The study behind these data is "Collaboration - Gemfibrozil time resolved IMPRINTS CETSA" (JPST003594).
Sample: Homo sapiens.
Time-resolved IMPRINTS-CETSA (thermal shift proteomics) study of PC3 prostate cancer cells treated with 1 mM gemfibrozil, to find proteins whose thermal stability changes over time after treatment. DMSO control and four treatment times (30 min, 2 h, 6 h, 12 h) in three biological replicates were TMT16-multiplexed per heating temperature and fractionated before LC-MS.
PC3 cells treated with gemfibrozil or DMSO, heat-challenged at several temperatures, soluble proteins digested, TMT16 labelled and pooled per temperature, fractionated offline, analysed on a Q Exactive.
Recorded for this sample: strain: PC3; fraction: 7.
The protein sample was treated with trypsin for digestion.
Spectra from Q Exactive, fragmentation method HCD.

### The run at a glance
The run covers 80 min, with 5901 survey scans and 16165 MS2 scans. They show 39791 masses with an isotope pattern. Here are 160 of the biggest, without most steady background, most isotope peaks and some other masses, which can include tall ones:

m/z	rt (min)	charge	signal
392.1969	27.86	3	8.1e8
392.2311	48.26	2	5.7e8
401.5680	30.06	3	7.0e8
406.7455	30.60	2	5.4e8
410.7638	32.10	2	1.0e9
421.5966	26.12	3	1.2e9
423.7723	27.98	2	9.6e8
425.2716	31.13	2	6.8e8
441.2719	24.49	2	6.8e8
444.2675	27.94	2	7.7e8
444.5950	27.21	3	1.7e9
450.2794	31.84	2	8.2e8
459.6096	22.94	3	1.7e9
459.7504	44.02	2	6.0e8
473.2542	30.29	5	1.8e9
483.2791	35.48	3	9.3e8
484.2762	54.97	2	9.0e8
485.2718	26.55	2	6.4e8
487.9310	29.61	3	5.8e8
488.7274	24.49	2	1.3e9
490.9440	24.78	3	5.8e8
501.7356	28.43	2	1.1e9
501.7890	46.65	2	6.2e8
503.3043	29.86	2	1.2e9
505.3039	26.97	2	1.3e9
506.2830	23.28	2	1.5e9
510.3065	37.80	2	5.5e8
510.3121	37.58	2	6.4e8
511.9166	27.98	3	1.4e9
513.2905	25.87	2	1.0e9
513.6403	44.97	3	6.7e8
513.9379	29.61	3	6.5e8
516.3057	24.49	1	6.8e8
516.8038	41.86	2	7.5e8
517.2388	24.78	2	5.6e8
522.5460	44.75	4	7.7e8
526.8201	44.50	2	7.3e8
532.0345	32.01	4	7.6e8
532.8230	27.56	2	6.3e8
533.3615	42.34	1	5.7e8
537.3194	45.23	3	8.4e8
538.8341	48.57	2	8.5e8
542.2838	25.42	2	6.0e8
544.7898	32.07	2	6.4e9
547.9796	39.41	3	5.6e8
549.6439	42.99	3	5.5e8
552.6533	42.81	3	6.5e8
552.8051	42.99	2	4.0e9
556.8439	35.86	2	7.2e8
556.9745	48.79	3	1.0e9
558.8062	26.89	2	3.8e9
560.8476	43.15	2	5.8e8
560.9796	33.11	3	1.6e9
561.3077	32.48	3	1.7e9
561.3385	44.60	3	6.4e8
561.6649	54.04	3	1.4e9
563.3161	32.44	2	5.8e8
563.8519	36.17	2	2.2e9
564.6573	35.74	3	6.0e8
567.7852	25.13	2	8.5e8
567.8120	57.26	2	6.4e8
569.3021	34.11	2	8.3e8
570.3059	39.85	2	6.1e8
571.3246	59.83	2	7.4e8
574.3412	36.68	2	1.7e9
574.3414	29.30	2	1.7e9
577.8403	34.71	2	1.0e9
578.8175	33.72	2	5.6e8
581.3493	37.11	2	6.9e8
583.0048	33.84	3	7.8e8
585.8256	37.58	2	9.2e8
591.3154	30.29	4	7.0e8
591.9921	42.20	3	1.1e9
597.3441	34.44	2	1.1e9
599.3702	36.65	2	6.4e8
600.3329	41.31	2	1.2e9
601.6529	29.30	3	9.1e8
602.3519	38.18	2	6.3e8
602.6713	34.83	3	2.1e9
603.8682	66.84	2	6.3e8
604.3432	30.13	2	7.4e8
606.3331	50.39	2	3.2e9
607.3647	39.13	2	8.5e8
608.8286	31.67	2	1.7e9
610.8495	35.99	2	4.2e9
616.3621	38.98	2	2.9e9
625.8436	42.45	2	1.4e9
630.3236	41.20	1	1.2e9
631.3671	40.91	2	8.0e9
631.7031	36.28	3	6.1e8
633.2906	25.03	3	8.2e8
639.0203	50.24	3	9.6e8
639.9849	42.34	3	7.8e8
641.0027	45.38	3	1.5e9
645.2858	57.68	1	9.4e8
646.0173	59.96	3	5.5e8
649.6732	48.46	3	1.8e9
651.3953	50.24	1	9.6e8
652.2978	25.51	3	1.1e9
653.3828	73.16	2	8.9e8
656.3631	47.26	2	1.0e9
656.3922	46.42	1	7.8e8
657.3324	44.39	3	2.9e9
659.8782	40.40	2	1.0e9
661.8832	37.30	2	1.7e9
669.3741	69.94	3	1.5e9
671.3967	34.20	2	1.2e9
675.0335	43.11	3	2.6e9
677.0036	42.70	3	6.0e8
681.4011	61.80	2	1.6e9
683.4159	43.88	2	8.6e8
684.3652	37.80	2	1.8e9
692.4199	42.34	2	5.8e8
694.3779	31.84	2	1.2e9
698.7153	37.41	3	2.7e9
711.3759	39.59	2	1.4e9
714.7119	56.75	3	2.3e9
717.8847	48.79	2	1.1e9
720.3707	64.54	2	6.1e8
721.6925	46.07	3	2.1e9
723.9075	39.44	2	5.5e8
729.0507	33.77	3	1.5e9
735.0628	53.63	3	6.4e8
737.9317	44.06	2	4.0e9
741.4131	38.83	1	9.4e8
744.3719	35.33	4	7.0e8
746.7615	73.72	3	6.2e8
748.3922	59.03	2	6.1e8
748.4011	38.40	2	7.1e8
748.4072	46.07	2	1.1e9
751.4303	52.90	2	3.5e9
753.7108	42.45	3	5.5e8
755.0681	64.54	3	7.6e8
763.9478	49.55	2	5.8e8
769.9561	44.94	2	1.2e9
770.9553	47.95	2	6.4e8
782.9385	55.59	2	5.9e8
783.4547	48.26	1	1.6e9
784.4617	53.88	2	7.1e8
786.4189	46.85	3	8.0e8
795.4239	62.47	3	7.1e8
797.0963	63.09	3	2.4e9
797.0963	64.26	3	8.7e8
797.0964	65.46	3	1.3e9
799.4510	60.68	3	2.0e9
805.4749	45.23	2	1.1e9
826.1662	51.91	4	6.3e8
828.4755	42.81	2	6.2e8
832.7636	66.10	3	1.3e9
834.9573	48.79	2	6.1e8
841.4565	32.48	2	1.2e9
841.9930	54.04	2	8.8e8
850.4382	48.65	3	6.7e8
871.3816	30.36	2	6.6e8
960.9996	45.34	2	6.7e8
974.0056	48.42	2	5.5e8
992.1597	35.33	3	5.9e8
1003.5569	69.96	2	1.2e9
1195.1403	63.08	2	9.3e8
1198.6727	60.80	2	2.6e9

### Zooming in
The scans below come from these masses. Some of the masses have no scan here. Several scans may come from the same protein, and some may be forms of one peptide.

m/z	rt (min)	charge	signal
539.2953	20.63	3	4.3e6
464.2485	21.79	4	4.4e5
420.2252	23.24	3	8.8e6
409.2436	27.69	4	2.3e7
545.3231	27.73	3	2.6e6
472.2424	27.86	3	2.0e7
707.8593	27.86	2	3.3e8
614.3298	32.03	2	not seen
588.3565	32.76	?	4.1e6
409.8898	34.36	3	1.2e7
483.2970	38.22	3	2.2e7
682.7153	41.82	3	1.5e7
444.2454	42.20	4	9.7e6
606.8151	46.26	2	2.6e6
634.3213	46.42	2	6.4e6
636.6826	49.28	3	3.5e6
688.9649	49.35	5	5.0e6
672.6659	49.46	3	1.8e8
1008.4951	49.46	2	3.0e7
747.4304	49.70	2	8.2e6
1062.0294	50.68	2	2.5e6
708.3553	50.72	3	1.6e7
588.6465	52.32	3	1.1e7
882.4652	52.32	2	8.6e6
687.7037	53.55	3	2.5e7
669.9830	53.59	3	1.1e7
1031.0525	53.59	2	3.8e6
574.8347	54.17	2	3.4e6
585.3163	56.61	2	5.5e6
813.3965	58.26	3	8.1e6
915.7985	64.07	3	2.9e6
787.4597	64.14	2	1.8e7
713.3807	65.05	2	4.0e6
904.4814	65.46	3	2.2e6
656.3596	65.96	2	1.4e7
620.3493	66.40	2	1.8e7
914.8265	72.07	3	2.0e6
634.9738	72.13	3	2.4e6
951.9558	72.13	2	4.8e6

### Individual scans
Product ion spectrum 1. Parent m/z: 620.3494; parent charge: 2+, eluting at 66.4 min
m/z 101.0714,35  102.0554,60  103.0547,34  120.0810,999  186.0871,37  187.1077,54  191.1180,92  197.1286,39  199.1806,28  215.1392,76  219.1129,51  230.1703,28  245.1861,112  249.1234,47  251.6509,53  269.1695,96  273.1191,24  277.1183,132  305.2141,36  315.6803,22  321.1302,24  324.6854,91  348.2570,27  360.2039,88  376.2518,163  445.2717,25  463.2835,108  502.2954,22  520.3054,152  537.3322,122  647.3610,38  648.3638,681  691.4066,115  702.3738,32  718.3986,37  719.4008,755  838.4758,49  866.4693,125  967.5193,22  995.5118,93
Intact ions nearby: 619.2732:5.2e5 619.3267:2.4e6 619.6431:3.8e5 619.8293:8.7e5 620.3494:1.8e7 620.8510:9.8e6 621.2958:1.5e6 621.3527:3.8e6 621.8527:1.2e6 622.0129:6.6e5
Matched peaks: imm. Q (101.07), imm. E (102.06), imm. F (120.08), GQ internal (186.09), AF-CO internal (191.12), AF internal (219.11), y_2 (245.19), FE-CO internal (249.12), SGQ internal (273.12), FE internal (277.12), cleaved tag (305.21), a_1 (348.26), b_1 (376.25), b_2-H2O (445.27), b_2 (463.28), b_3-H2O (502.30), b_3 (520.31), b_4 (648.36), a_5 (691.41), b_5-NH3 (702.37), b_5 (719.40), a_6 (838.48), b_6 (866.47), a_7 (967.52), b_7 (995.51)
Hits:
- [+304.2071]-ASGQAFELI (99%)
Source protein: Stathmin (STMN1, P16949) (or a close relative)

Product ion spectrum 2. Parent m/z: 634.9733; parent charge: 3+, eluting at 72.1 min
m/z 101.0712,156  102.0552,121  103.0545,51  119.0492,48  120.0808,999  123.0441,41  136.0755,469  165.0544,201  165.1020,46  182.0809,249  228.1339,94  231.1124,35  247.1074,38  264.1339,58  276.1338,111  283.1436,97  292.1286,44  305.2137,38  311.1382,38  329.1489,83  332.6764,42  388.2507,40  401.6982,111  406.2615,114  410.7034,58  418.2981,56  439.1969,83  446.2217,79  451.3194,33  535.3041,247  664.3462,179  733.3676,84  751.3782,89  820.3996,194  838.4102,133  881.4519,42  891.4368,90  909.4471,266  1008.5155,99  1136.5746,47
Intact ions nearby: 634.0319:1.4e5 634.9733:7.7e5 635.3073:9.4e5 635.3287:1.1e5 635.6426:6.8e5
Matched peaks: imm. Q (101.07), imm. E (102.06), imm. F (120.08), imm. Y (136.08), y_1 (182.08), VQ internal (228.13), QY-CO internal (264.13), FQ internal (276.13), QY internal (292.13), cleaved tag (305.21), y_2-H2O (311.14), y_2 (329.15), b_1 (406.26), y_3-H2O (439.20), b_2 (535.30), b_3 (664.35), b_4-H2O (733.37), b_4 (751.38), b_5-H2O (820.40), b_5 (838.41), a_6 (881.45), b_6-H2O (891.44), b_6 (909.45), b_7 (1008.52), b_8 (1136.57)
Hits:
- [+304.2071]-TEESSAVQYFQFY (99%)
Source protein: Histone-arginine methyltransferase CARM1 (CARM1, Q86X55)

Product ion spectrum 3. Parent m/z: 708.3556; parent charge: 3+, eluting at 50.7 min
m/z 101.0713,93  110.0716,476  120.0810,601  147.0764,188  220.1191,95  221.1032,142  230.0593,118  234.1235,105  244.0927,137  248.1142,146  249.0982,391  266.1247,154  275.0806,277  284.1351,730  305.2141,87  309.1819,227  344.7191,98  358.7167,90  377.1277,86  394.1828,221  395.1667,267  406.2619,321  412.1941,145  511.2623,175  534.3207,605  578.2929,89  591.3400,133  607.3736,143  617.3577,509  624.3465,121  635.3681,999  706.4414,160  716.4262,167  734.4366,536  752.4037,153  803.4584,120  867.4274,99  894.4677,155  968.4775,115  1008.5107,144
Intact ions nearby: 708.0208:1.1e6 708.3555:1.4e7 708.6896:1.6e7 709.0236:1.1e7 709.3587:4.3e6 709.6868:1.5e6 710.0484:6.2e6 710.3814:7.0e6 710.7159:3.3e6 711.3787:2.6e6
Matched peaks: imm. Q (101.07), imm. H (110.07), imm. F (120.08), y_1 (147.08), DGA internal (244.09), y_2-H2O (266.12), C[+57.0215]N internal (275.08), y_2 (284.14), cleaved tag (305.21), y_3-H2O (394.18), y_3-NH3 (395.17), b_1 (406.26), y_3 (412.19), y_4 (511.26), b_2 (534.32), a_3 (607.37), b_3-H2O (617.36), y_5 (624.35), b_3 (635.37), a_4 (706.44), b_4-H2O (716.43), b_4 (734.44), y_7 (752.40), y_8 (867.43), b_5 (894.47), y_9 (968.48), b_6 (1008.51)
Hits:
- [+304.2071]-TQTVC[+57.0215]NFTDGALVQHQ (99%)
Source protein: Fatty acid-binding protein 5 (FABP5, Q01469) (or a close relative)

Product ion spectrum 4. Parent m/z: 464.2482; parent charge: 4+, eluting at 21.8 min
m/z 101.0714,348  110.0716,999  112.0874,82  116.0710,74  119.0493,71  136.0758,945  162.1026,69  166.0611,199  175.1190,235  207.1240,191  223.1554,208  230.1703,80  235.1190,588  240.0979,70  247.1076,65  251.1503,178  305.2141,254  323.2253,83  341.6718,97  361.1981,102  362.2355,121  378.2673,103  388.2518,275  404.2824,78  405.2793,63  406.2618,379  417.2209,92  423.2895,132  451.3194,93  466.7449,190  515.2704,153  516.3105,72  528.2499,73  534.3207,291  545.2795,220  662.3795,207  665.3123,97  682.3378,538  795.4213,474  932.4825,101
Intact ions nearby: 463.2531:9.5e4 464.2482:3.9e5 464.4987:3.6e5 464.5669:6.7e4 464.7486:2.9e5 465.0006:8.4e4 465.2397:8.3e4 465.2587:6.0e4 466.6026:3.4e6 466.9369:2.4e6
Matched peaks: imm. Q (101.07), imm. H (110.07), imm. R-NH3 (112.09), imm. Y (136.08), y_1 (175.12), PH-CO internal (207.12), HL-CO internal (223.16), PH internal (235.12), HL internal (251.15), cleaved tag (305.21), y_5++ (341.67), a_1 (378.27), b_1 (406.26), y_3 (417.22), y_7++ (466.74), y_8++ (515.27), b_2-H2O (516.31), y_4-NH3 (528.25), b_2 (534.32), y_4 (545.28), b_3 (662.38), y_5-NH3 (665.31), y_5 (682.34), y_6 (795.42), y_7 (932.48)
Hits:
- [+304.2071]-TQQYPHLHQQNR (99%)
Source protein: Protein TANC2 (TANC2, Q9HCD6)

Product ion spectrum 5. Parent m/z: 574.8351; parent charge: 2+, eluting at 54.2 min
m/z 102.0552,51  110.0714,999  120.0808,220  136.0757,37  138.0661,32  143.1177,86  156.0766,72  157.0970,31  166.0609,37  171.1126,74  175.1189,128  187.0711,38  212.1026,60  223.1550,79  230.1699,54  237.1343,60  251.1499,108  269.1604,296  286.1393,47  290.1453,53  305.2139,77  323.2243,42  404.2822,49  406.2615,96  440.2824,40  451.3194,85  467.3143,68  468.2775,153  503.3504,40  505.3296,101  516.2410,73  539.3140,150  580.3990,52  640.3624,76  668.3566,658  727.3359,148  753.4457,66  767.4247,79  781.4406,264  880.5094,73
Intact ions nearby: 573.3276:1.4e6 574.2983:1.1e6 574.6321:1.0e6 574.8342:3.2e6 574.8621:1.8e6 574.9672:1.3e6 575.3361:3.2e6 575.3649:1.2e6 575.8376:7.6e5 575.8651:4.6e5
Matched peaks: imm. E (102.06), imm. H (110.07), imm. Y (136.08), VH internal (237.13), y_2-H2O (251.15), y_2 (269.16), cleaved tag (305.21), a_1 (440.28), b_1 (468.28), b_2 (539.31), a_3 (640.36), b_3 (668.36), a_4 (753.45), b_4 (781.44), b_5 (880.51)
Hits:
- [+304.2071]-YAEIVHL (95%)
Source protein: V-type proton ATPase subunit B, brain isoform (ATP6V1B2, P21281)

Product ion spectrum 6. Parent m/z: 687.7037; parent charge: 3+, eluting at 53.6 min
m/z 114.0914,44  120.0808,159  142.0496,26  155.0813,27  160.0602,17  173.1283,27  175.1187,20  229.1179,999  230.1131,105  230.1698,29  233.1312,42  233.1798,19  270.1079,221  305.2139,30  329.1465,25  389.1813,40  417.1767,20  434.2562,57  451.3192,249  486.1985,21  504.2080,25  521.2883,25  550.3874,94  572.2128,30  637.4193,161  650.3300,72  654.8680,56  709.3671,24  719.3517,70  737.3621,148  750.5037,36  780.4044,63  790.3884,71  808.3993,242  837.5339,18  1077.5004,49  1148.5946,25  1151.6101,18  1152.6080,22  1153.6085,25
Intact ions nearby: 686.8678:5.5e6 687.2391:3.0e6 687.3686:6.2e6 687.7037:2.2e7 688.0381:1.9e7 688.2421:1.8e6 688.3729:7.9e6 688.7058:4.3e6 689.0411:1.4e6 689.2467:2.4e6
Matched peaks: imm. F (120.08), PG internal (155.08), PGD internal (270.11), cleaved tag (305.21), PGDF internal (417.18), b_1 (434.26), y_1 (451.32), PGDFS internal (504.21), b_2 (521.29), y_2 (550.39), y_3 (637.42), b_3 (650.33), a_4 (709.37), b_4-H2O (719.35), b_4 (737.36), y_4 (750.50), a_5 (780.40), b_5-H2O (790.39), b_5 (808.40), y_5 (837.53), b_8 (1077.50)
Hits:
- [+304.2071]-ESESAPGDFSLSVK[+304.2071] (99%)
Source protein: Growth factor receptor-bound protein 2 (GRB2, P62993)

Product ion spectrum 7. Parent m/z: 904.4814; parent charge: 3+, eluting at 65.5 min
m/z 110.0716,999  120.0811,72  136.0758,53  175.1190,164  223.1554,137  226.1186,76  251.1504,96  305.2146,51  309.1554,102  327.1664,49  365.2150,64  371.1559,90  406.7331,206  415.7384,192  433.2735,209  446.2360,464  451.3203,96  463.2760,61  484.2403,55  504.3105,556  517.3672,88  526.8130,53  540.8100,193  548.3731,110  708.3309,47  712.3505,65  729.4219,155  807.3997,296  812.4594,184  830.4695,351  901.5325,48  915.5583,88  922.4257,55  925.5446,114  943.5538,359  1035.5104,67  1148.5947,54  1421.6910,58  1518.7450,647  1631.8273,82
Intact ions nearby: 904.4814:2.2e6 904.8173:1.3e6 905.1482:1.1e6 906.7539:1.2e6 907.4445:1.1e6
Matched peaks: imm. H (110.07), imm. F (120.08), y_1 (175.12), IH-CO internal (223.16), PQ internal (226.12), IH internal (251.15), cleaved tag (305.21), PQT-H2O internal (309.16), PQT internal (327.17), PSGE internal (371.16), b_1 (433.27), y_4 (446.24), PSGEI internal (484.24), b_2 (504.31), b_7++ (540.81), y_6 (708.33), b_4 (729.42), y_7 (807.40), b_5-H2O (812.46), b_5 (830.47), a_6 (915.56), y_8 (922.43), b_6-H2O (925.54), b_6 (943.55), y_9 (1035.51), y_10 (1148.59), y_13 (1421.69), y_14 (1518.75), y_15 (1631.83)
Hits:
- [+304.2071]-QAPQTIHLPSGEILDVFDAAER (99%)
Source protein: Cytoplasmic aconitate hydratase (ACO1, P21399)

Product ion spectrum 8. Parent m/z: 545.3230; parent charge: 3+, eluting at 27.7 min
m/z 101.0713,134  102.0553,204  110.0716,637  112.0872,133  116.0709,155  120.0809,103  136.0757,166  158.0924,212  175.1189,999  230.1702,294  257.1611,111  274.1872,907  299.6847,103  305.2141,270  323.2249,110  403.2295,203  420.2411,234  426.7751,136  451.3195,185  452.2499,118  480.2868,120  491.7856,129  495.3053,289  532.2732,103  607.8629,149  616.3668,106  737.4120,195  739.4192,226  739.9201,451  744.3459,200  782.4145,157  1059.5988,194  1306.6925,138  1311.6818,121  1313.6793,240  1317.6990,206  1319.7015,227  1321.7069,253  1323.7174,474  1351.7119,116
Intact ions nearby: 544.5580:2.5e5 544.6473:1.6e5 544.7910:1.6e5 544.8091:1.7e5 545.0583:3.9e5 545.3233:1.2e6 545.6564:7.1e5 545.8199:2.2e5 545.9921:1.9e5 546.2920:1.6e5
Matched peaks: imm. E (102.06), imm. H (110.07), imm. R-NH3 (112.09), y_1-NH3 (158.09), y_1 (175.12), y_2-NH3 (257.16), y_2 (274.19), cleaved tag (305.21), y_3 (403.23), b_1 (420.24), b_2++ (426.78), b_3++ (495.31), y_4 (532.27), y_7++ (607.86), b_5++ (616.37), y_6 (782.41)
Hits:
- [+304.2071]-DK[+304.2071]HIEEVR (99%)
Source protein: Stathmin (STMN1, P16949)

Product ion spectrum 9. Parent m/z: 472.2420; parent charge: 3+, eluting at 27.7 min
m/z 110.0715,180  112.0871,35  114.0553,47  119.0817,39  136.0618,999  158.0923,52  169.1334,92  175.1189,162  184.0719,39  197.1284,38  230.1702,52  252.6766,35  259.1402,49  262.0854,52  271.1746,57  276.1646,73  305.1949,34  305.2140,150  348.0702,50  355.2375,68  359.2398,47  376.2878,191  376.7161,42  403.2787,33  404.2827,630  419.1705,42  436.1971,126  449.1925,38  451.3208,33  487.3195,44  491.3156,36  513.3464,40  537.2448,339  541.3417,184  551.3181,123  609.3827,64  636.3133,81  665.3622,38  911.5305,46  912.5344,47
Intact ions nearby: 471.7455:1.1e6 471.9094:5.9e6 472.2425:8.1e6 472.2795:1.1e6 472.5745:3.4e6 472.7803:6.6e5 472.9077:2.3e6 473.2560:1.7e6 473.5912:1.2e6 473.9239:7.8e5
Matched peaks: imm. R-NH3 (112.09), y_1-NH3 (158.09), y_1 (175.12), y_2-NH3 (259.14), M[+15.9949]N internal (262.09), y_2 (276.16), cleaved tag (305.21), a_1 (376.29), b_1 (404.28), y_3-NH3 (419.17), y_3 (436.20), b_2-CH4SO (487.32), y_4 (537.24), b_2 (551.32), y_5 (636.31), b_3 (665.36)
Hits:
- [+304.2071]-VM[+15.9949]NNVTC[+57.0215]TR (99%)
Source protein: Fatty acid-binding protein 5 (FABP5, Q01469)

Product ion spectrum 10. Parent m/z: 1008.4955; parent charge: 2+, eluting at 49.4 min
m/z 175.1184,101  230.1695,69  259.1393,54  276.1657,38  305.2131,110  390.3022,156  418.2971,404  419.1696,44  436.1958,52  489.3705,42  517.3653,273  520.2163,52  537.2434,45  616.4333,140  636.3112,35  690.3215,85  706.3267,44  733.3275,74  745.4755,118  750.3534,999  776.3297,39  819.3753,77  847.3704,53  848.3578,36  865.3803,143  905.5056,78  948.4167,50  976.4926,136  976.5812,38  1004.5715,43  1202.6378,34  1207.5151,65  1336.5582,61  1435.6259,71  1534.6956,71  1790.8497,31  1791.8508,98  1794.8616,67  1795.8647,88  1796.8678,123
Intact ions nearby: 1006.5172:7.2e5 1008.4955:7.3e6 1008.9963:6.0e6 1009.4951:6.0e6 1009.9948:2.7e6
Relative to scan 9, this peptide measures about 601.27 Da heavier. Recurring here: scan 9's y_1, y_2, y_3, y_4 and y_5.
Matched peaks: y_1 (175.12), y_2-NH3 (259.14), y_2 (276.17), cleaved tag (305.21), a_1 (390.30), b_1 (418.30), y_3-NH3 (419.17), y_3 (436.20), a_2 (489.37), b_2 (517.37), y_4-NH3 (520.22), y_4 (537.24), b_3 (616.43), y_5 (636.31), y_6-NH3 (733.33), b_4 (745.48), y_6 (750.35), y_7-H2O (847.37), y_7-NH3 (848.36), y_7 (865.38), b_5 (905.51), y_8-CH4SO (948.42), p-CH4SO++ (976.49), a_6 (976.58), b_6 (1004.57), b_8-CH4SO (1202.64), y_10-CH4SO (1207.52), y_11-CH4SO (1336.56), y_12-CH4SO (1435.63), y_13-CH4SO (1534.70)
Hits:
- [+304.2071]-LVVEC[+57.0215]VM[+15.9949]N[+0.9840]NVTC[+57.0215]TR (98%)
Source protein: Fatty acid-binding protein 5 (FABP5, Q01469)

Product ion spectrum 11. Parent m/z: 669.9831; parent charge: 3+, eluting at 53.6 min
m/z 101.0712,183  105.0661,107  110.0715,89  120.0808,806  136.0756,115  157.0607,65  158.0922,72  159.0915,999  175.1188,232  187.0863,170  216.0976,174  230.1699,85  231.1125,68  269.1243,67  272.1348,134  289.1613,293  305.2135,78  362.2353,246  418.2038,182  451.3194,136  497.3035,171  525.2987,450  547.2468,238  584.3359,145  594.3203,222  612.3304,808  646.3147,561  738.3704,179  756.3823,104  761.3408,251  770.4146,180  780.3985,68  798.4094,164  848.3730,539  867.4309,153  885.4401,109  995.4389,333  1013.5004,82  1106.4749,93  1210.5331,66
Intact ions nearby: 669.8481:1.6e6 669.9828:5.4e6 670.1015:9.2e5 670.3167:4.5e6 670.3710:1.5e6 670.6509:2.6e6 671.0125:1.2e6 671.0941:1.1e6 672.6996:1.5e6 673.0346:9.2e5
Matched peaks: imm. Q (101.07), imm. F (120.08), imm. Y (136.08), y_1-NH3 (158.09), imm. W (159.09), y_1 (175.12), SQ internal (216.10), y_2-NH3 (272.13), y_2 (289.16), cleaved tag (305.21), b_1 (362.24), y_3 (418.20), a_2 (497.30), b_2 (525.30), y_4 (547.25), a_3 (584.34), b_3-H2O (594.32), b_3 (612.33), y_5 (646.31), y_6 (761.34), a_4 (770.41), b_4-H2O (780.40), b_4 (798.41), y_7 (848.37), b_5-H2O (867.43), b_5 (885.44), y_8 (995.44), b_6 (1013.50), y_9-NH3 (1106.47), y_10 (1210.53)
Hits:
- [+304.2071]-GYSWSQFSDVEENR (99%)
Source protein: Bcl-2-like protein 1 (BCL2L1, Q07817)

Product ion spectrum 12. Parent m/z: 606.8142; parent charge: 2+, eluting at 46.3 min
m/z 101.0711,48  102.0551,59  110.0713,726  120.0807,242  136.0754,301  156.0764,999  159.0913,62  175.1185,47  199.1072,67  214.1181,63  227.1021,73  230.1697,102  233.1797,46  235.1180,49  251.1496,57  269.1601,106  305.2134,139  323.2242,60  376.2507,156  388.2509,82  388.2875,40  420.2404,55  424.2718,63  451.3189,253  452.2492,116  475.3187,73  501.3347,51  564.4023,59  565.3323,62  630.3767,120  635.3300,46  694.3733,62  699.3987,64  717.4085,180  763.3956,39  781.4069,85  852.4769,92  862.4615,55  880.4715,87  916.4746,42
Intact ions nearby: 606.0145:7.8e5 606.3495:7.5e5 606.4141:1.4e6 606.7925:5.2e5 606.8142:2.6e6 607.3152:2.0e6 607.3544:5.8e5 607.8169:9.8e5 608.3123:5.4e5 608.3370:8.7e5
Matched peaks: imm. E (102.06), imm. H (110.07), imm. Y (136.08), y_1 (156.08), y_2-H2O (251.15), y_2 (269.16), cleaved tag (305.21), b_1 (452.25), b_2-CH4SO (501.33), b_2 (565.33), b_3-CH4SO (630.38), b_3 (694.37), b_4-CH4SO (717.41), b_4-H2O (763.40), b_4 (781.41), b_5-CH4SO (880.47)
Hits:
- [+304.2071]-M[+15.9949]LESYLH (99%)
Source protein: Histone-arginine methyltransferase CARM1 (CARM1, Q86X55)

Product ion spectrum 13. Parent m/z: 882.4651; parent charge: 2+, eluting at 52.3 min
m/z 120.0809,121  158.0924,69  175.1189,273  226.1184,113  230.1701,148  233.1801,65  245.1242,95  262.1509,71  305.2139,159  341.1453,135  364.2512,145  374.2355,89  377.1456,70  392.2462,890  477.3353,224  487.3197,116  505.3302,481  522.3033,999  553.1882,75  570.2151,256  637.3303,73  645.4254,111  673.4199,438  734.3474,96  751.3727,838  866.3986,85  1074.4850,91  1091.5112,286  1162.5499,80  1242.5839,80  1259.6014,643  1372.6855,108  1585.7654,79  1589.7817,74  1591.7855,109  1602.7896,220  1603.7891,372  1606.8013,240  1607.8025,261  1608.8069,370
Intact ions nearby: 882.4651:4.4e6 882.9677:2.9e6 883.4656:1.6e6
Matched peaks: imm. F (120.08), y_1-NH3 (158.09), y_1 (175.12), PQ internal (226.12), y_2-NH3 (245.12), y_2 (262.15), cleaved tag (305.21), PQD internal (341.15), a_1 (364.25), NDF internal (377.15), b_1 (392.25), a_2 (477.34), b_2-H2O (487.32), b_2 (505.33), y_4 (522.30), PQDND internal (570.22), y_5 (637.33), a_4 (645.43), b_4 (673.42), y_6-NH3 (734.35), y_6 (751.37), y_7 (866.40), y_9-NH3 (1074.49), y_9 (1091.51), y_10 (1162.55), y_11-NH3 (1242.58), y_11 (1259.60), y_12 (1372.69)
Hits:
- [+304.2071]-SLPAPQDNDFLSR (99%)
Source protein: Receptor-interacting serine/threonine-protein kinase 2 (RIPK2, O43353)

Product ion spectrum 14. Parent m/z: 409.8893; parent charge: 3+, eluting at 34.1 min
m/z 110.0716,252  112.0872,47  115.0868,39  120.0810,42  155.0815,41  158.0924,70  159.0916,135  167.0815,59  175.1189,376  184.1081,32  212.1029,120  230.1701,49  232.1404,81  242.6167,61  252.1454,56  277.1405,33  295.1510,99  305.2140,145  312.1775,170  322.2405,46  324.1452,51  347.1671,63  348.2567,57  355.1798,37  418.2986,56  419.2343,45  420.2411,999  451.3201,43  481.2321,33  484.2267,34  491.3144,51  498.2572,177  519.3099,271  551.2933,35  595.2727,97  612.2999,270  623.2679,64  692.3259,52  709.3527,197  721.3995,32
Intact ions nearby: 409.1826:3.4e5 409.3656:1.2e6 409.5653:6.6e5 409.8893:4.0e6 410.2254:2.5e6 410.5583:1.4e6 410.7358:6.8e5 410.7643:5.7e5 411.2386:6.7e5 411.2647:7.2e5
Matched peaks: imm. H (110.07), imm. R-NH3 (112.09), y_1-NH3 (158.09), imm. W (159.09), y_1 (175.12), PN-CO internal (184.11), PN internal (212.10), y_2-NH3 (295.15), cleaved tag (305.21), y_2 (312.18), WH internal (324.15), y_5++ (355.18), b_1 (420.24), y_3-NH3 (481.23), a_2 (491.31), y_3 (498.26), b_2 (519.31), y_4-NH3 (595.27), y_4 (612.30), y_5-NH3 (692.33), y_5 (709.35)
Hits:
- [+304.2071]-N[+0.9840]VPNWHR (99%)
Source protein: GTP-binding nuclear protein Ran (RAN, P62826)

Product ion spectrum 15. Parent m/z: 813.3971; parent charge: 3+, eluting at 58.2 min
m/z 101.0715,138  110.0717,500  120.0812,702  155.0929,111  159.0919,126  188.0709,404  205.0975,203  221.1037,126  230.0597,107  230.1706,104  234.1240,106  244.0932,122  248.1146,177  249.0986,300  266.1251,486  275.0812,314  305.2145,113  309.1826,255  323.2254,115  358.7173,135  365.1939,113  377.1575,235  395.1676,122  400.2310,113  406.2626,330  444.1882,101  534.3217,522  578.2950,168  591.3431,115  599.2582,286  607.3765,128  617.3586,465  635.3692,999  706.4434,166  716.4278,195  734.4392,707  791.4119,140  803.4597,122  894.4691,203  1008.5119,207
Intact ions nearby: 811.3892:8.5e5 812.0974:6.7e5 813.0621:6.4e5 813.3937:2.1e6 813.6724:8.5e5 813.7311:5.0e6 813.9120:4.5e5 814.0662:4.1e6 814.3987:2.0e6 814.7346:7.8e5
Against scan 3, the neutral mass is about 315.12 Da heavier. Recurring here: scan 3's b_1, b_2, b_3, b_4, b_5 and b_6. Moved by the same mass: that scan's y_2 to 599.26 (y_4 here).
Matched peaks: imm. Q (101.07), imm. H (110.07), imm. F (120.08), imm. W (159.09), y_1 (205.10), DGA internal (244.09), QH internal (266.13), C[+57.0215]N internal (275.08), cleaved tag (305.21), VQH internal (365.19), HQE-H2O internal (377.16), HQE internal (395.17), b_1 (406.26), y_3-H2O (444.19), b_2 (534.32), y_4 (599.26), a_3 (607.38), b_3-H2O (617.36), b_3 (635.37), a_4 (706.44), b_4-H2O (716.43), b_4 (734.44), b_5 (894.47), b_6 (1008.51)
Hits:
- [+304.2071]-TQTVC[+57.0215]NFTDGALVQHQEW (90%)
Source protein: Fatty acid-binding protein 5 (FABP5, Q01469) (or a close relative)

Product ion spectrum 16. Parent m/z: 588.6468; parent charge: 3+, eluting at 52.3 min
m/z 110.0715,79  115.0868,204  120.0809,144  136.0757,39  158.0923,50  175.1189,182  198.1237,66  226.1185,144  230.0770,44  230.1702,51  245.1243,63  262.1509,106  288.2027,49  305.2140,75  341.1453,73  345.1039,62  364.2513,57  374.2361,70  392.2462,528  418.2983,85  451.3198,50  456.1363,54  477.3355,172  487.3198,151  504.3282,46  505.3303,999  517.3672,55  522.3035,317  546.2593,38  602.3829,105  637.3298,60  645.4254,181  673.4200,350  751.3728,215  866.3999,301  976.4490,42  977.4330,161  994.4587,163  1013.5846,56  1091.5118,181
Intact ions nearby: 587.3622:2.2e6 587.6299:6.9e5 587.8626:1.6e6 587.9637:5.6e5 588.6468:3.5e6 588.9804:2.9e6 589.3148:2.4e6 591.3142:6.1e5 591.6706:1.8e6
The same neutral mass as scan 13, in a different charge state and at about the same time. The peaks in common include that scan's b_4, y_1, y_2, y_4, y_5, y_6, y_7 and y_9.
Matched peaks: imm. F (120.08), y_1-NH3 (158.09), y_1 (175.12), PQ-CO internal (198.12), PQ internal (226.12), DN internal (230.08), y_2-NH3 (245.12), y_2 (262.15), cleaved tag (305.21), PQD internal (341.15), DND internal (345.10), a_1 (364.25), b_1 (392.25), a_2 (477.34), b_2-H2O (487.32), b_2 (505.33), y_4 (522.30), y_9++ (546.26), b_3 (602.38), y_5 (637.33), a_4 (645.43), b_4 (673.42), y_6 (751.37), y_7 (866.40), y_8-H2O (976.45), y_8-NH3 (977.43), y_8 (994.46), y_9 (1091.51)
Hits:
- [+304.2071]-SLPAPQDNDFLSR (99%)
Source protein: Receptor-interacting serine/threonine-protein kinase 2 (RIPK2, O43353)

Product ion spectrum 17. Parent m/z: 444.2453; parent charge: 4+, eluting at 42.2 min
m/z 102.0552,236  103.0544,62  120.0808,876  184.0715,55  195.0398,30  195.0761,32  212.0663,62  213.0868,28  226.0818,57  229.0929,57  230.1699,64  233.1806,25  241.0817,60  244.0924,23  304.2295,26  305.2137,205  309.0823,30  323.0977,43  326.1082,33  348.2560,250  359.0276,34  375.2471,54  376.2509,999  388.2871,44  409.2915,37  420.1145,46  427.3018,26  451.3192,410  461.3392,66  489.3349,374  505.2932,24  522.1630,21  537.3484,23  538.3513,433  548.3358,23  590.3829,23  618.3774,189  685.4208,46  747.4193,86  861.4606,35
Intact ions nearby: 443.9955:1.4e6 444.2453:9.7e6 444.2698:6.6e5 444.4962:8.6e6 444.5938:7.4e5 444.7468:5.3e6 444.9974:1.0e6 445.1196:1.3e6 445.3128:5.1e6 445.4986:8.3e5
Matched peaks: imm. E (102.06), imm. F (120.08), EN-H2O internal (226.08), NN internal (229.09), EN internal (244.09), cleaved tag (305.21), a_1 (348.26), b_1 (376.25), y_1 (451.32), a_2 (461.34), b_2 (489.33), y_2 (538.35), a_3 (590.38), b_3 (618.38), y_3 (685.42), b_4 (747.42), b_5 (861.46)
Hits:
- [+304.2071]-AIEENNNFSK[+304.2071] (75%)
- [+304.2071]-ALEENNNFSK[+304.2071] (20%)
Source protein: Stathmin (STMN1, P16949) (or a close relative)

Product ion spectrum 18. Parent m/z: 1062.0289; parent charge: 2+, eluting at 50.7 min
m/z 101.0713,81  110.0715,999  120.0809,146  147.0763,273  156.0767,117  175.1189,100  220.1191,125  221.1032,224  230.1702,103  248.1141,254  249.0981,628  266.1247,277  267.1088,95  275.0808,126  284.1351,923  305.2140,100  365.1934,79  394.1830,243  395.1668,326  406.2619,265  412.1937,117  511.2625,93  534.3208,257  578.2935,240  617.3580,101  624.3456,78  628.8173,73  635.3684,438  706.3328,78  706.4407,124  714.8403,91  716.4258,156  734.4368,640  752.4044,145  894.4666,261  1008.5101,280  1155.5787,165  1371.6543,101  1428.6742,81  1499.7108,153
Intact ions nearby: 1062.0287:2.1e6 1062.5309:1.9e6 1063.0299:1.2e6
Same neutral mass as scan 3, at another charge and at about the same time. Shared peaks include that scan's b_5, b_6, y_1, y_2, y_3, y_4, y_5 and y_7.
Matched peaks: imm. Q (101.07), imm. H (110.07), imm. F (120.08), y_1 (147.08), y_2-H2O (266.12), y_2-NH3 (267.11), C[+57.0215]N internal (275.08), y_2 (284.14), cleaved tag (305.21), VQH internal (365.19), y_3-H2O (394.18), y_3-NH3 (395.17), b_1 (406.26), y_3 (412.19), y_4 (511.26), b_2 (534.32), b_3-H2O (617.36), y_5 (624.35), b_3 (635.37), a_4 (706.44), b_4-H2O (716.43), b_4 (734.44), y_7 (752.40), b_5 (894.47), b_6 (1008.51), b_7 (1155.58), b_9 (1371.65), b_10 (1428.67), b_11 (1499.71)
Hits:
- [+304.2071]-TQTVC[+57.0215]NFTDGALVQHQ (99%)
Source protein: Fatty acid-binding protein 5 (FABP5, Q01469) (or a close relative)

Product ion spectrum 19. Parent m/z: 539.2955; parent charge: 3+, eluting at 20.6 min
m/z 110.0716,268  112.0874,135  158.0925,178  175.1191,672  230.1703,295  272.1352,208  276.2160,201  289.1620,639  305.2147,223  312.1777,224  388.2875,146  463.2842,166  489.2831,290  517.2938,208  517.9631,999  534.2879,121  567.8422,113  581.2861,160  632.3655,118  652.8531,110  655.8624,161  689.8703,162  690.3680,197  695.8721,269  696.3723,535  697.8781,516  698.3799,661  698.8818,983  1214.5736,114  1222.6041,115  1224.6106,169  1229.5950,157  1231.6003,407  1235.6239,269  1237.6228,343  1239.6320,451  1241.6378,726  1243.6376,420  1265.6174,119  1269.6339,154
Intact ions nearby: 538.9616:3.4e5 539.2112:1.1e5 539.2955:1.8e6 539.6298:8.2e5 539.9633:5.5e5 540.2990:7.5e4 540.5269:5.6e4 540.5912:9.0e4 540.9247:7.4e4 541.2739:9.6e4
Matched peaks: imm. R-NH3 (112.09), y_1-NH3 (158.09), y_1 (175.12), y_2-NH3 (272.14), y_2 (289.16), cleaved tag (305.21), b_2-CH4SO (517.29), p-CH4SO+++ (517.96), b_2 (581.29)
Hits:
- [+304.2071]-M[+15.9949]EANK[+304.2071]ENR (90%)
Source protein: Stathmin (STMN1, P16949)

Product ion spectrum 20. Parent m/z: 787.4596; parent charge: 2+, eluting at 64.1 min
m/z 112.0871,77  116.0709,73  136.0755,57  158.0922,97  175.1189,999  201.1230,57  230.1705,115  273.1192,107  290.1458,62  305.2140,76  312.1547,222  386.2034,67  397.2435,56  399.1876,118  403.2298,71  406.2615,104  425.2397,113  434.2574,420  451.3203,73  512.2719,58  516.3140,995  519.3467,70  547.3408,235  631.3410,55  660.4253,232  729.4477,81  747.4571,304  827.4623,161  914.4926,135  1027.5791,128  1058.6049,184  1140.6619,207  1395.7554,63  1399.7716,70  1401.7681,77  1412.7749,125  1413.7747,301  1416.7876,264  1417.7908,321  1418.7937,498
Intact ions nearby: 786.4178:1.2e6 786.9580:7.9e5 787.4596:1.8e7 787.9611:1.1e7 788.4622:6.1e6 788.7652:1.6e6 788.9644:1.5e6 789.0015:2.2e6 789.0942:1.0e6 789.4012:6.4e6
Matched peaks: imm. R-NH3 (112.09), y_1-NH3 (158.09), y_1 (175.12), LS internal (201.12), y_2-NH3 (273.12), y_2 (290.15), cleaved tag (305.21), PVD internal (312.15), y_3-NH3 (386.20), LSPV internal (397.24), SPVD internal (399.19), y_3 (403.23), a_1 (406.26), PVDI internal (425.24), b_1 (434.26), y_4 (516.31), a_2 (519.35), b_2 (547.34), y_5 (631.34), b_3 (660.43), b_4-H2O (729.45), b_4 (747.46), y_7 (827.46), y_8 (914.49), y_9 (1027.58), b_7 (1058.60), y_10 (1140.66)
Hits:
- [+304.2071]-EILSPVDIIDR (99%)
Source protein: Phospholipid phosphatase 3 (PLPP3, O14495)

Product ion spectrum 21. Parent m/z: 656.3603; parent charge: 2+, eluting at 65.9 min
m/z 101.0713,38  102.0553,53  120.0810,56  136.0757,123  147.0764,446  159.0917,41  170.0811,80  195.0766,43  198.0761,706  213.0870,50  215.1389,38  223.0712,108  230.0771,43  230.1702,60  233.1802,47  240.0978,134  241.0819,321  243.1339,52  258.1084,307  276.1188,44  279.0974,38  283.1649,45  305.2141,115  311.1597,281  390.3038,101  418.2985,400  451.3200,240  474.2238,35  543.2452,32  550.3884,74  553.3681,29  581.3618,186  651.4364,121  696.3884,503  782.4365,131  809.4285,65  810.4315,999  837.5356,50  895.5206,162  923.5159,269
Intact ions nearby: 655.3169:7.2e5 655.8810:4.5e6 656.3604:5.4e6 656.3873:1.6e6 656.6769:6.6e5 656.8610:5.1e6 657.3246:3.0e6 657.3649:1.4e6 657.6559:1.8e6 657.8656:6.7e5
Matched peaks: imm. Q (101.07), imm. E (102.06), imm. Y (136.08), y_1 (147.08), LE-CO internal (215.14), DN internal (230.08), LE internal (243.13), y_2-H2O (258.11), y_2 (276.12), YD internal (279.10), cleaved tag (305.21), a_1 (390.30), b_1 (418.30), a_2 (553.37), b_2 (581.36), b_3 (696.39), a_4 (782.44), b_4 (810.43), a_5 (895.52), b_5 (923.52)
Hits:
- [+304.2071]-LYDNLLEQ (99%)
Source protein: 26S proteasome non-ATPase regulatory subunit 11 (PSMD11, O00231)

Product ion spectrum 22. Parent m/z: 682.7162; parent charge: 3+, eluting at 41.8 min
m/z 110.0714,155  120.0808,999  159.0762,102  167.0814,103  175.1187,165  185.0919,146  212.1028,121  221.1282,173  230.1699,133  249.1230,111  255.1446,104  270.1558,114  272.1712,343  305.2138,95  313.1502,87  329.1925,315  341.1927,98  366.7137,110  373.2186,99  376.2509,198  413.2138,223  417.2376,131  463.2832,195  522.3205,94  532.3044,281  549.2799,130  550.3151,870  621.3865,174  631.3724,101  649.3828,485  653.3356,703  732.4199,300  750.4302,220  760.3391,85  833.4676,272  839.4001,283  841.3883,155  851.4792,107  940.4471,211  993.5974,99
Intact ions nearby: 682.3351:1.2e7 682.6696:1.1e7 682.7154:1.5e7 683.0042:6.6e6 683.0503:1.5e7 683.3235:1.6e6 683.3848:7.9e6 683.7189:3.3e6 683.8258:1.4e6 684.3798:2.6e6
Matched peaks: y_1 (175.12), cleaved tag (305.21), y_3 (373.22), b_2 (549.28), b_4 (841.39), y_6 (993.60)
Hits:
- [+304.2071]-EDYELVSTK[+304.2071]PTR (85%)
- something unlisted (15%)
Source protein: Receptor-interacting serine/threonine-protein kinase 2 (RIPK2, O43353)

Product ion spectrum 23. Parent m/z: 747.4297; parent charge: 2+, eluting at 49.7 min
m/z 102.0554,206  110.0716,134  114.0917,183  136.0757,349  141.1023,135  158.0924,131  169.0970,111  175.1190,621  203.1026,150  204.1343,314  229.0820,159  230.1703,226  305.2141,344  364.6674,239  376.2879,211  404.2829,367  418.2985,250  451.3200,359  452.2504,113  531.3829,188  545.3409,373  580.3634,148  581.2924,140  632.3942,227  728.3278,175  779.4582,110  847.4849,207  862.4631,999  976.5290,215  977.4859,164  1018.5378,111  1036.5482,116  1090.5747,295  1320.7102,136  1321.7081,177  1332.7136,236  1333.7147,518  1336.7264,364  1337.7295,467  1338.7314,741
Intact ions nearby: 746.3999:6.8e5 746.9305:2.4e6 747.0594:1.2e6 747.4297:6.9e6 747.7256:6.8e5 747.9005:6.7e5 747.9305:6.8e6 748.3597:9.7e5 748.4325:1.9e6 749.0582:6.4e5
Matched peaks: imm. E (102.06), y_1-NH3 (158.09), y_1 (175.12), cleaved tag (305.21), a_1 (376.29), b_1 (404.28), y_5 (545.34), b_3 (632.39), y_8 (862.46), y_9 (977.49), b_7-H2O (1018.54), b_7 (1036.55), y_10 (1090.57)
Hits:
- [+304.2071]-VLDTSESVALR (99%)
Source protein: Collagen alpha-1(VI) chain (COL6A1, P12109)

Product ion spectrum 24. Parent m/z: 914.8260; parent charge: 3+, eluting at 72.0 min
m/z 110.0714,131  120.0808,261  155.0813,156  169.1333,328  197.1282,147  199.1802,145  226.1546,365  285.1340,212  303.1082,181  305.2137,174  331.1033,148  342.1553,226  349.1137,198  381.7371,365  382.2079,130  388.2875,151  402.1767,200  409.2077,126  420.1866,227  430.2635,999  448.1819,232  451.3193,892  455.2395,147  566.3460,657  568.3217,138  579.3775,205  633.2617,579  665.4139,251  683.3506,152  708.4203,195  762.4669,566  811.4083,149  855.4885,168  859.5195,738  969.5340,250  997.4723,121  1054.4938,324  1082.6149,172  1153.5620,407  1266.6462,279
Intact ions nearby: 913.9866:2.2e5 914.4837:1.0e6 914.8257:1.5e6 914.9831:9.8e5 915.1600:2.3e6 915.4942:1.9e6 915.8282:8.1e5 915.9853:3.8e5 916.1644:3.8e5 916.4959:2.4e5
Matched peaks: imm. H (110.07), imm. F (120.08), PV-CO internal (169.13), PV internal (197.13), b_2 (285.13), cleaved tag (305.21), b_3 (342.16), y_4++ (381.74), PPVD internal (409.21), y_5++ (430.26), y_1 (451.32), b_4 (455.24), y_2 (566.35), b_5 (568.32), y_3 (665.41), b_6 (683.35), y_4 (762.47), b_7 (811.41), y_5 (859.52), b_9 (997.47), b_10 (1054.49), b_11 (1153.56), b_12 (1266.65)
Hits:
- FHGILDQGEGVLIIFDEPPVDK[+304.2071] (99%)
Source protein: 26S proteasome non-ATPase regulatory subunit 11 (PSMD11, O00231)

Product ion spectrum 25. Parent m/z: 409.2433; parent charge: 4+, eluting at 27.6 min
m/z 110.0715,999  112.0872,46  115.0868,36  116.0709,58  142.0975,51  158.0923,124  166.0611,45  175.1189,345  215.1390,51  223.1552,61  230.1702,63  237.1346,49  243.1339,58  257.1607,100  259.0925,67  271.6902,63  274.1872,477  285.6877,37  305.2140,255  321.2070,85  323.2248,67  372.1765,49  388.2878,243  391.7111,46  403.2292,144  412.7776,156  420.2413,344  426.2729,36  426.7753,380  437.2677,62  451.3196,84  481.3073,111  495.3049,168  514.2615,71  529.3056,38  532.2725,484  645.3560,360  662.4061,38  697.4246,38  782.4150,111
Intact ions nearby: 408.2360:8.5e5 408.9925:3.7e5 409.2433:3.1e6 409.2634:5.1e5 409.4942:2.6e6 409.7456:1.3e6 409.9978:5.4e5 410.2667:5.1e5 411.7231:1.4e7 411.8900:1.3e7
The same neutral mass as scan 8, at another charge and at about the same time. Recurring here: that scan's b_1, b_2++, b_3++, y_1, y_2, y_3, y_4 and y_6.
Matched peaks: imm. H (110.07), imm. R-NH3 (112.09), y_1-NH3 (158.09), y_1 (175.12), IE-CO internal (215.14), IE internal (243.13), y_2-NH3 (257.16), EE internal (259.09), y_2 (274.19), cleaved tag (305.21), IEE internal (372.18), y_6++ (391.71), y_3 (403.23), b_1 (420.24), b_2++ (426.78), b_3++ (495.30), y_4-H2O (514.26), y_4 (532.27), y_5 (645.36), y_6 (782.42)
Hits:
- [+304.2071]-DK[+304.2071]HIEEVR (99%)
Source protein: Stathmin (STMN1, P16949)

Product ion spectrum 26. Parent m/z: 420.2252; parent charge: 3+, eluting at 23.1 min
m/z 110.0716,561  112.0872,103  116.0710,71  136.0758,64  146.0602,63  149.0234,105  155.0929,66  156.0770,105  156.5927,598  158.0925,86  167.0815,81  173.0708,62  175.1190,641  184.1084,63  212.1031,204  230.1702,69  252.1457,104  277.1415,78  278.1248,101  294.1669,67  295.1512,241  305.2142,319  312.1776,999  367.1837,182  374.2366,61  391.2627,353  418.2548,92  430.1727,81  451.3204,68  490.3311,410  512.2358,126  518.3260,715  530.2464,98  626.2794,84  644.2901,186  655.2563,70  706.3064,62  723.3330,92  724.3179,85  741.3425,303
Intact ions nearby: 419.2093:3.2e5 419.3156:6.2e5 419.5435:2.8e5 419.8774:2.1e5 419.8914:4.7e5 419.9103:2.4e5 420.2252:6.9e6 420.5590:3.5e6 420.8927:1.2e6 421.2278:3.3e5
Matched peaks: imm. H (110.07), imm. R-NH3 (112.09), y_2++ (156.59), y_1-NH3 (158.09), y_1 (175.12), PN-CO internal (184.11), PN internal (212.10), y_2-H2O (294.17), y_2-NH3 (295.15), cleaved tag (305.21), y_2 (312.18), a_1 (391.26), PNW[+31.9898] internal (430.17), a_2 (490.33), y_3-H2O (512.24), b_2 (518.33), y_3 (530.25), y_4-H2O (626.28), y_4 (644.29), y_5-NH3 (724.32), y_5 (741.34)
Hits:
- [+304.2071]-NVPNW[+31.9898]HR (90%)
Source protein: GTP-binding nuclear protein Ran (RAN, P62826)

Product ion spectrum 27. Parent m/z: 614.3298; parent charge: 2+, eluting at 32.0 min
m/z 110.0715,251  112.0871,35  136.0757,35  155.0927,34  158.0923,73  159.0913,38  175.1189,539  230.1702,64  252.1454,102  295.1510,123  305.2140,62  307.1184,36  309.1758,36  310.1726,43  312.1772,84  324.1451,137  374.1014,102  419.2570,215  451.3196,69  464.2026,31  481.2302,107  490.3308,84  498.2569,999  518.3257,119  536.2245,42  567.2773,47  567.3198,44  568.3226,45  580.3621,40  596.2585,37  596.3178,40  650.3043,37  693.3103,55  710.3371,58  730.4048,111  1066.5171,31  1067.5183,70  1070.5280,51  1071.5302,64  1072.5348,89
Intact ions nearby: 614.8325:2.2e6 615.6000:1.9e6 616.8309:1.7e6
Same neutral mass as scan 14, at another charge, but 2 min earlier. A modification may sit on another residue here, which would move the fragments between the two sites. Shared peaks include that scan's y_1, y_2 and y_3.
Matched peaks: imm. H (110.07), imm. R-NH3 (112.09), y_1-NH3 (158.09), imm. W (159.09), y_1 (175.12), y_2-NH3 (295.15), cleaved tag (305.21), y_2 (312.18), WH internal (324.15), b_1 (419.26), y_3-NH3 (481.23), a_2 (490.33), y_3 (498.26), b_2 (518.33), PN[+0.9840]WH internal (536.22), y_4-NH3 (596.26), y_5-NH3 (693.31), y_5 (710.34), b_4 (730.40)
Hits:
- [+304.2071]-NVPN[+0.9840]WHR (99%)
Source protein: GTP-binding nuclear protein Ran (RAN, P62826)

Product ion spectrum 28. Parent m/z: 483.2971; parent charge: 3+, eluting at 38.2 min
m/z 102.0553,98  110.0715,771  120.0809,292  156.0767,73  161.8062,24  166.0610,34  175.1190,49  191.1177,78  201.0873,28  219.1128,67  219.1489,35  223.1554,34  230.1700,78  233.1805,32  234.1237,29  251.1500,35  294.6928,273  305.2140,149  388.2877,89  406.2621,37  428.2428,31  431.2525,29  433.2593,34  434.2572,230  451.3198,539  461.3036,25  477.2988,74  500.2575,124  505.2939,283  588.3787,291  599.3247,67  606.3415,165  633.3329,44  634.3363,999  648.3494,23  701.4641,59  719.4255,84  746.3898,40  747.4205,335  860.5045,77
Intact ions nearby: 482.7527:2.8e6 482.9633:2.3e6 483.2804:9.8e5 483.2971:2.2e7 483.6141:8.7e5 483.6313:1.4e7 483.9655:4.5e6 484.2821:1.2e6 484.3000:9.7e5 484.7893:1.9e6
Matched peaks: imm. E (102.06), imm. H (110.07), AE internal (201.09), LH-CO internal (223.16), LH internal (251.15), y_2++ (294.69), cleaved tag (305.21), a_1 (406.26), b_1 (434.26), y_1 (451.32), b_2 (505.29), y_2 (588.38), a_3 (606.34), b_3 (634.34), y_3 (701.46), a_4 (719.43), b_4 (747.42), b_5 (860.50)
Hits:
- [+304.2071]-EAEILHK[+304.2071] (99%)
Source protein: Receptor-interacting serine/threonine-protein kinase 2 (RIPK2, O43353)

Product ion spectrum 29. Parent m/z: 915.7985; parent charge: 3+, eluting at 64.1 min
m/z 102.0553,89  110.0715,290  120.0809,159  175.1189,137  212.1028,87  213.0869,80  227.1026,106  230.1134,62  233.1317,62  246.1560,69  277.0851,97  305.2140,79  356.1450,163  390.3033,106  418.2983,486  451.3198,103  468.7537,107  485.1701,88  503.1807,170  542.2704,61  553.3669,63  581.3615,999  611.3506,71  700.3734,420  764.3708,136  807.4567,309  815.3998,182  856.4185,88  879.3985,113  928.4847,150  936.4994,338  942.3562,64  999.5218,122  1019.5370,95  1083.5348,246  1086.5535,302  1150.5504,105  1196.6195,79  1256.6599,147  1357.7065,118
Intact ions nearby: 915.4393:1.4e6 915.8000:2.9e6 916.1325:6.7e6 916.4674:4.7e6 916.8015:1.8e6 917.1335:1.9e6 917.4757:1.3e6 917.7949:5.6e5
Matched peaks: imm. E (102.06), y_1 (175.12), QT-H2O internal (212.10), PE internal (227.10), QT internal (230.11), y_2 (246.16), EM[+15.9949] internal (277.09), cleaved tag (305.21), PEE internal (356.15), a_1 (390.30), b_1 (418.30), PEEM[+15.9949] internal (503.18), a_2 (553.37), b_2 (581.36), y_7-CH4SO (700.37), y_7 (764.37), b_4 (807.46), y_8-CH4SO (815.40), y_8 (879.40), y_9-CH4SO (928.48), b_5 (936.50), y_10-CH4SO (999.52), b_6-CH4SO (1019.54), b_6 (1083.53), y_11-CH4SO (1086.55), y_11 (1150.55), b_7 (1196.62), y_13-CH4SO (1256.66), y_14-CH4SO (1357.71)
Hits:
- [+304.2071]-IYPEEM[+15.9949]IQTGISAIDGM[+15.9949]NSIAR (99%)
Source protein: V-type proton ATPase subunit B, brain isoform (ATP6V1B2, P21281)

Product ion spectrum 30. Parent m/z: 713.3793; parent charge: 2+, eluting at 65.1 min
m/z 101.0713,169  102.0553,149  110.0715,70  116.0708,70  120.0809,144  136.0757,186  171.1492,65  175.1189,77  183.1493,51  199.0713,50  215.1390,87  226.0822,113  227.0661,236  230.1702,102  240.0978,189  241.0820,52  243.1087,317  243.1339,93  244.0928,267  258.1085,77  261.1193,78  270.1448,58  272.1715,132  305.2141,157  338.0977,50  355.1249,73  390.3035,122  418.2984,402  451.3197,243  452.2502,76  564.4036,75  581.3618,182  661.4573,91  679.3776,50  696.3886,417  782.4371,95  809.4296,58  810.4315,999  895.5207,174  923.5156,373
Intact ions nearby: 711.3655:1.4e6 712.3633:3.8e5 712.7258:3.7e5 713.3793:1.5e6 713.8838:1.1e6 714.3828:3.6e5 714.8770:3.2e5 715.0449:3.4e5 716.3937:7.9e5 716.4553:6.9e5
Against scan 21, the neutral mass is about 114.04 Da heavier. Recurring here: that scan's b_1, b_2, b_3, b_4 and b_5. Moved by the same mass: that scan's y_1 to 261.12 (y_2 here).
Matched peaks: imm. Q (101.07), imm. E (102.06), imm. Y (136.08), LE-CO internal (215.14), EQ-H2O internal (240.10), y_2-H2O (243.11), LE internal (243.13), y_2-NH3 (244.09), EQ internal (258.11), y_2 (261.12), cleaved tag (305.21), a_1 (390.30), b_1 (418.30), b_2 (581.36), b_3 (696.39), a_4 (782.44), b_4 (810.43), a_5 (895.52), b_5 (923.52)
Hits:
- [+304.2071]-LYDNLLEQN (99%)
Source protein: 26S proteasome non-ATPase regulatory subunit 11 (PSMD11, O00231)

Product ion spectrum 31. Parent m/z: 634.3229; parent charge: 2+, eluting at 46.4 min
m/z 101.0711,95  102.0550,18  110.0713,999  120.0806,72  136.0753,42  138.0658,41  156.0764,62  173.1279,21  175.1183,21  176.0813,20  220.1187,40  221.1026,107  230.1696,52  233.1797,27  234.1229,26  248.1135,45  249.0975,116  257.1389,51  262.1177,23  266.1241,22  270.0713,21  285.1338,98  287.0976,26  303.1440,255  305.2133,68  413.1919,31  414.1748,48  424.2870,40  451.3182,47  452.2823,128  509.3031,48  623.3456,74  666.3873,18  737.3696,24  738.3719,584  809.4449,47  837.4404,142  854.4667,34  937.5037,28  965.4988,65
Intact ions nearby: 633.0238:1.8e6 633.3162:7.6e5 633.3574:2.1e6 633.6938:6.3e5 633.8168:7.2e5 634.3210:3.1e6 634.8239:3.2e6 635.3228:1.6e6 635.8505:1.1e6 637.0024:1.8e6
Matched peaks: imm. Q (101.07), imm. H (110.07), imm. F (120.08), QH internal (266.12), y_2-H2O (285.13), GND internal (287.10), y_2 (303.14), cleaved tag (305.21), y_3-H2O (413.19), y_3-NH3 (414.17), a_1 (424.29), b_1 (452.28), b_2 (509.30), b_3 (623.35), b_4 (738.37), a_5 (809.44), b_5 (837.44), a_6 (937.50), b_6 (965.50)
Hits:
- [+304.2071]-FGNDVQHF (99%)
Source protein: Growth factor receptor-bound protein 2 (GRB2, P62993)

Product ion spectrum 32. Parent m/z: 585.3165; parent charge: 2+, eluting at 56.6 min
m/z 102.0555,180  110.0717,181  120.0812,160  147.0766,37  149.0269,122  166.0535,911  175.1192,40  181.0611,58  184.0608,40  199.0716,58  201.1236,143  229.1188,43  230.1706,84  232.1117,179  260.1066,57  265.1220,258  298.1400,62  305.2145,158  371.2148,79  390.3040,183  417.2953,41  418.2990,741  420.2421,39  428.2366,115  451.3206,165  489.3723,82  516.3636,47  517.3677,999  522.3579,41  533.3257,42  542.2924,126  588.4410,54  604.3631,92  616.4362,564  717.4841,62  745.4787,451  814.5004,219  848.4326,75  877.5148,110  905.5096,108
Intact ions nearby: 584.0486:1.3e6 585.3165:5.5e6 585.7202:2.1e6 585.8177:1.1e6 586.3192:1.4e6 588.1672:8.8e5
Compared with scan 10, this peptide measures about 846.36 Da lighter. The peaks in common include that scan's b_1, b_2, b_3, b_4 and b_5.
Matched peaks: imm. E (102.06), y_1 (166.05), y_2-CH4SO (201.12), VE internal (229.12), C[+57.0215]V-CO internal (232.11), C[+57.0215]V internal (260.11), y_2 (265.12), cleaved tag (305.21), a_1 (390.30), b_1 (418.30), a_2 (489.37), b_2 (517.37), a_3 (588.44), b_3 (616.44), a_4 (717.48), b_4 (745.48), a_5 (877.51), b_5 (905.51)
Hits:
- [+304.2071]-LVVEC[+57.0215]VM[+15.9949] (99%)
Source protein: Fatty acid-binding protein 5 (FABP5, Q01469) (or a close relative)

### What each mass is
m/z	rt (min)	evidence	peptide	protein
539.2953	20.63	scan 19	[+304.2071]-M[+15.9949]EANK[+304.2071]ENR	STMN1
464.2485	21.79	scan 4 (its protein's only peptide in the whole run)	[+304.2071]-TQQYPHLHQQNR	TANC2 (rests on one peptide)
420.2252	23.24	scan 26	[+304.2071]-NVPNW[+31.9898]HR	RAN
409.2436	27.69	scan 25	[+304.2071]-DK[+304.2071]HIEEVR	STMN1
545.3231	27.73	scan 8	[+304.2071]-DK[+304.2071]HIEEVR	STMN1
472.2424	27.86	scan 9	[+304.2071]-VM[+15.9949]NNVTC[+57.0215]TR	FABP5
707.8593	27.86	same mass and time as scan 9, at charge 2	[+304.2071]-VM[+15.9949]NNVTC[+57.0215]TR	FABP5
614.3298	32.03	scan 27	[+304.2071]-NVPN[+0.9840]WHR	RAN
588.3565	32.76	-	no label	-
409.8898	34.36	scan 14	[+304.2071]-N[+0.9840]VPNWHR	RAN
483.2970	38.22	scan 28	[+304.2071]-EAEILHK[+304.2071]	RIPK2
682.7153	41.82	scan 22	[+304.2071]-EDYELVSTK[+304.2071]PTR	RIPK2
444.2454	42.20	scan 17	[+304.2071]-AIEENNNFSK[+304.2071] (I or L uncertain)	STMN1 (or a close relative)
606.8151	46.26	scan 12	[+304.2071]-M[+15.9949]LESYLH	CARM1
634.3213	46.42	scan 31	[+304.2071]-FGNDVQHF	GRB2
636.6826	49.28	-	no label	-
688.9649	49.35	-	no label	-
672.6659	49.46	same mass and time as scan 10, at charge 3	[+304.2071]-LVVEC[+57.0215]VM[+15.9949]N[+0.9840]NVTC[+57.0215]TR	FABP5
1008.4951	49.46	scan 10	[+304.2071]-LVVEC[+57.0215]VM[+15.9949]N[+0.9840]NVTC[+57.0215]TR	FABP5
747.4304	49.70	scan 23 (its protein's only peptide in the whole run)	[+304.2071]-VLDTSESVALR	COL6A1 (rests on one peptide)
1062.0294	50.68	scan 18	[+304.2071]-TQTVC[+57.0215]NFTDGALVQHQ	FABP5 (or a close relative)
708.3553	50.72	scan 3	[+304.2071]-TQTVC[+57.0215]NFTDGALVQHQ	FABP5 (or a close relative)
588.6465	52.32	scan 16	[+304.2071]-SLPAPQDNDFLSR	RIPK2
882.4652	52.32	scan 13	[+304.2071]-SLPAPQDNDFLSR	RIPK2
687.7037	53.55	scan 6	[+304.2071]-ESESAPGDFSLSVK[+304.2071]	GRB2
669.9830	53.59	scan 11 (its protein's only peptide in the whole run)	[+304.2071]-GYSWSQFSDVEENR	BCL2L1 (rests on one peptide)
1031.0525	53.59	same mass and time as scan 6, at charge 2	[+304.2071]-ESESAPGDFSLSVK[+304.2071]	GRB2
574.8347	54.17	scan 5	[+304.2071]-YAEIVHL	ATP6V1B2
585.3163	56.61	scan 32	[+304.2071]-LVVEC[+57.0215]VM[+15.9949]	FABP5 (or a close relative)
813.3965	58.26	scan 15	[+304.2071]-TQTVC[+57.0215]NFTDGALVQHQEW	FABP5 (or a close relative)
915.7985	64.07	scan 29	[+304.2071]-IYPEEM[+15.9949]IQTGISAIDGM[+15.9949]NSIAR	ATP6V1B2
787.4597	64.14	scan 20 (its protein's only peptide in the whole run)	[+304.2071]-EILSPVDIIDR	PLPP3 (rests on one peptide)
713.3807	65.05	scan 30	[+304.2071]-LYDNLLEQN	PSMD11
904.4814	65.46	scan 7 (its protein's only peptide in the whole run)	[+304.2071]-QAPQTIHLPSGEILDVFDAAER	ACO1 (rests on one peptide)
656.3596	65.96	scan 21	[+304.2071]-LYDNLLEQ	PSMD11
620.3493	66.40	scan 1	[+304.2071]-ASGQAFELI	STMN1 (or a close relative)
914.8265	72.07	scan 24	FHGILDQGEGVLIIFDEPPVDK[+304.2071]	PSMD11
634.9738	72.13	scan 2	[+304.2071]-TEESSAVQYFQFY	CARM1
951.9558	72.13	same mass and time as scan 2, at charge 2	[+304.2071]-TEESSAVQYFQFY	CARM1

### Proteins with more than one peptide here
- Scans 1, 8, 17, 19 and 25: 4 peptides of Stathmin (STMN1, P16949). These scans cover residues 15-23, 86-95, 105-112 and 127-134 of its 149 residues. 2 of the peptides could also come from a close relative.
- Scans 2 and 12: 2 peptides of Histone-arginine methyltransferase CARM1 (CARM1, Q86X55). These scans cover residues 141-153 and 268-274 of its 608 residues.
- Scans 3, 9, 10, 15, 18 and 32: 5 peptides of Fatty acid-binding protein 5 (FABP5, Q01469). These scans cover residues 83-100 and 116-129 of its 135 residues. 3 of the peptides could also come from a close relative.
- Scans 5 and 29: 2 peptides of V-type proton ATPase subunit B, brain isoform (ATP6V1B2, P21281). These scans cover residues 68-74 and 164-185 of its 511 residues.
- Scans 6 and 31: 2 peptides of Growth factor receptor-bound protein 2 (GRB2, P62993). These scans cover residues 87-108 of its 217 residues.
- Scans 13, 16, 22 and 28: 3 peptides of Receptor-interacting serine/threonine-protein kinase 2 (RIPK2, O43353). These scans cover residues 66-72, 363-375 and 472-483 of its 540 residues.
- Scans 21, 24 and 30: 3 peptides of 26S proteasome non-ATPase regulatory subunit 11 (PSMD11, O00231). These scans cover residues 326-334 and 374-395 of its 422 residues.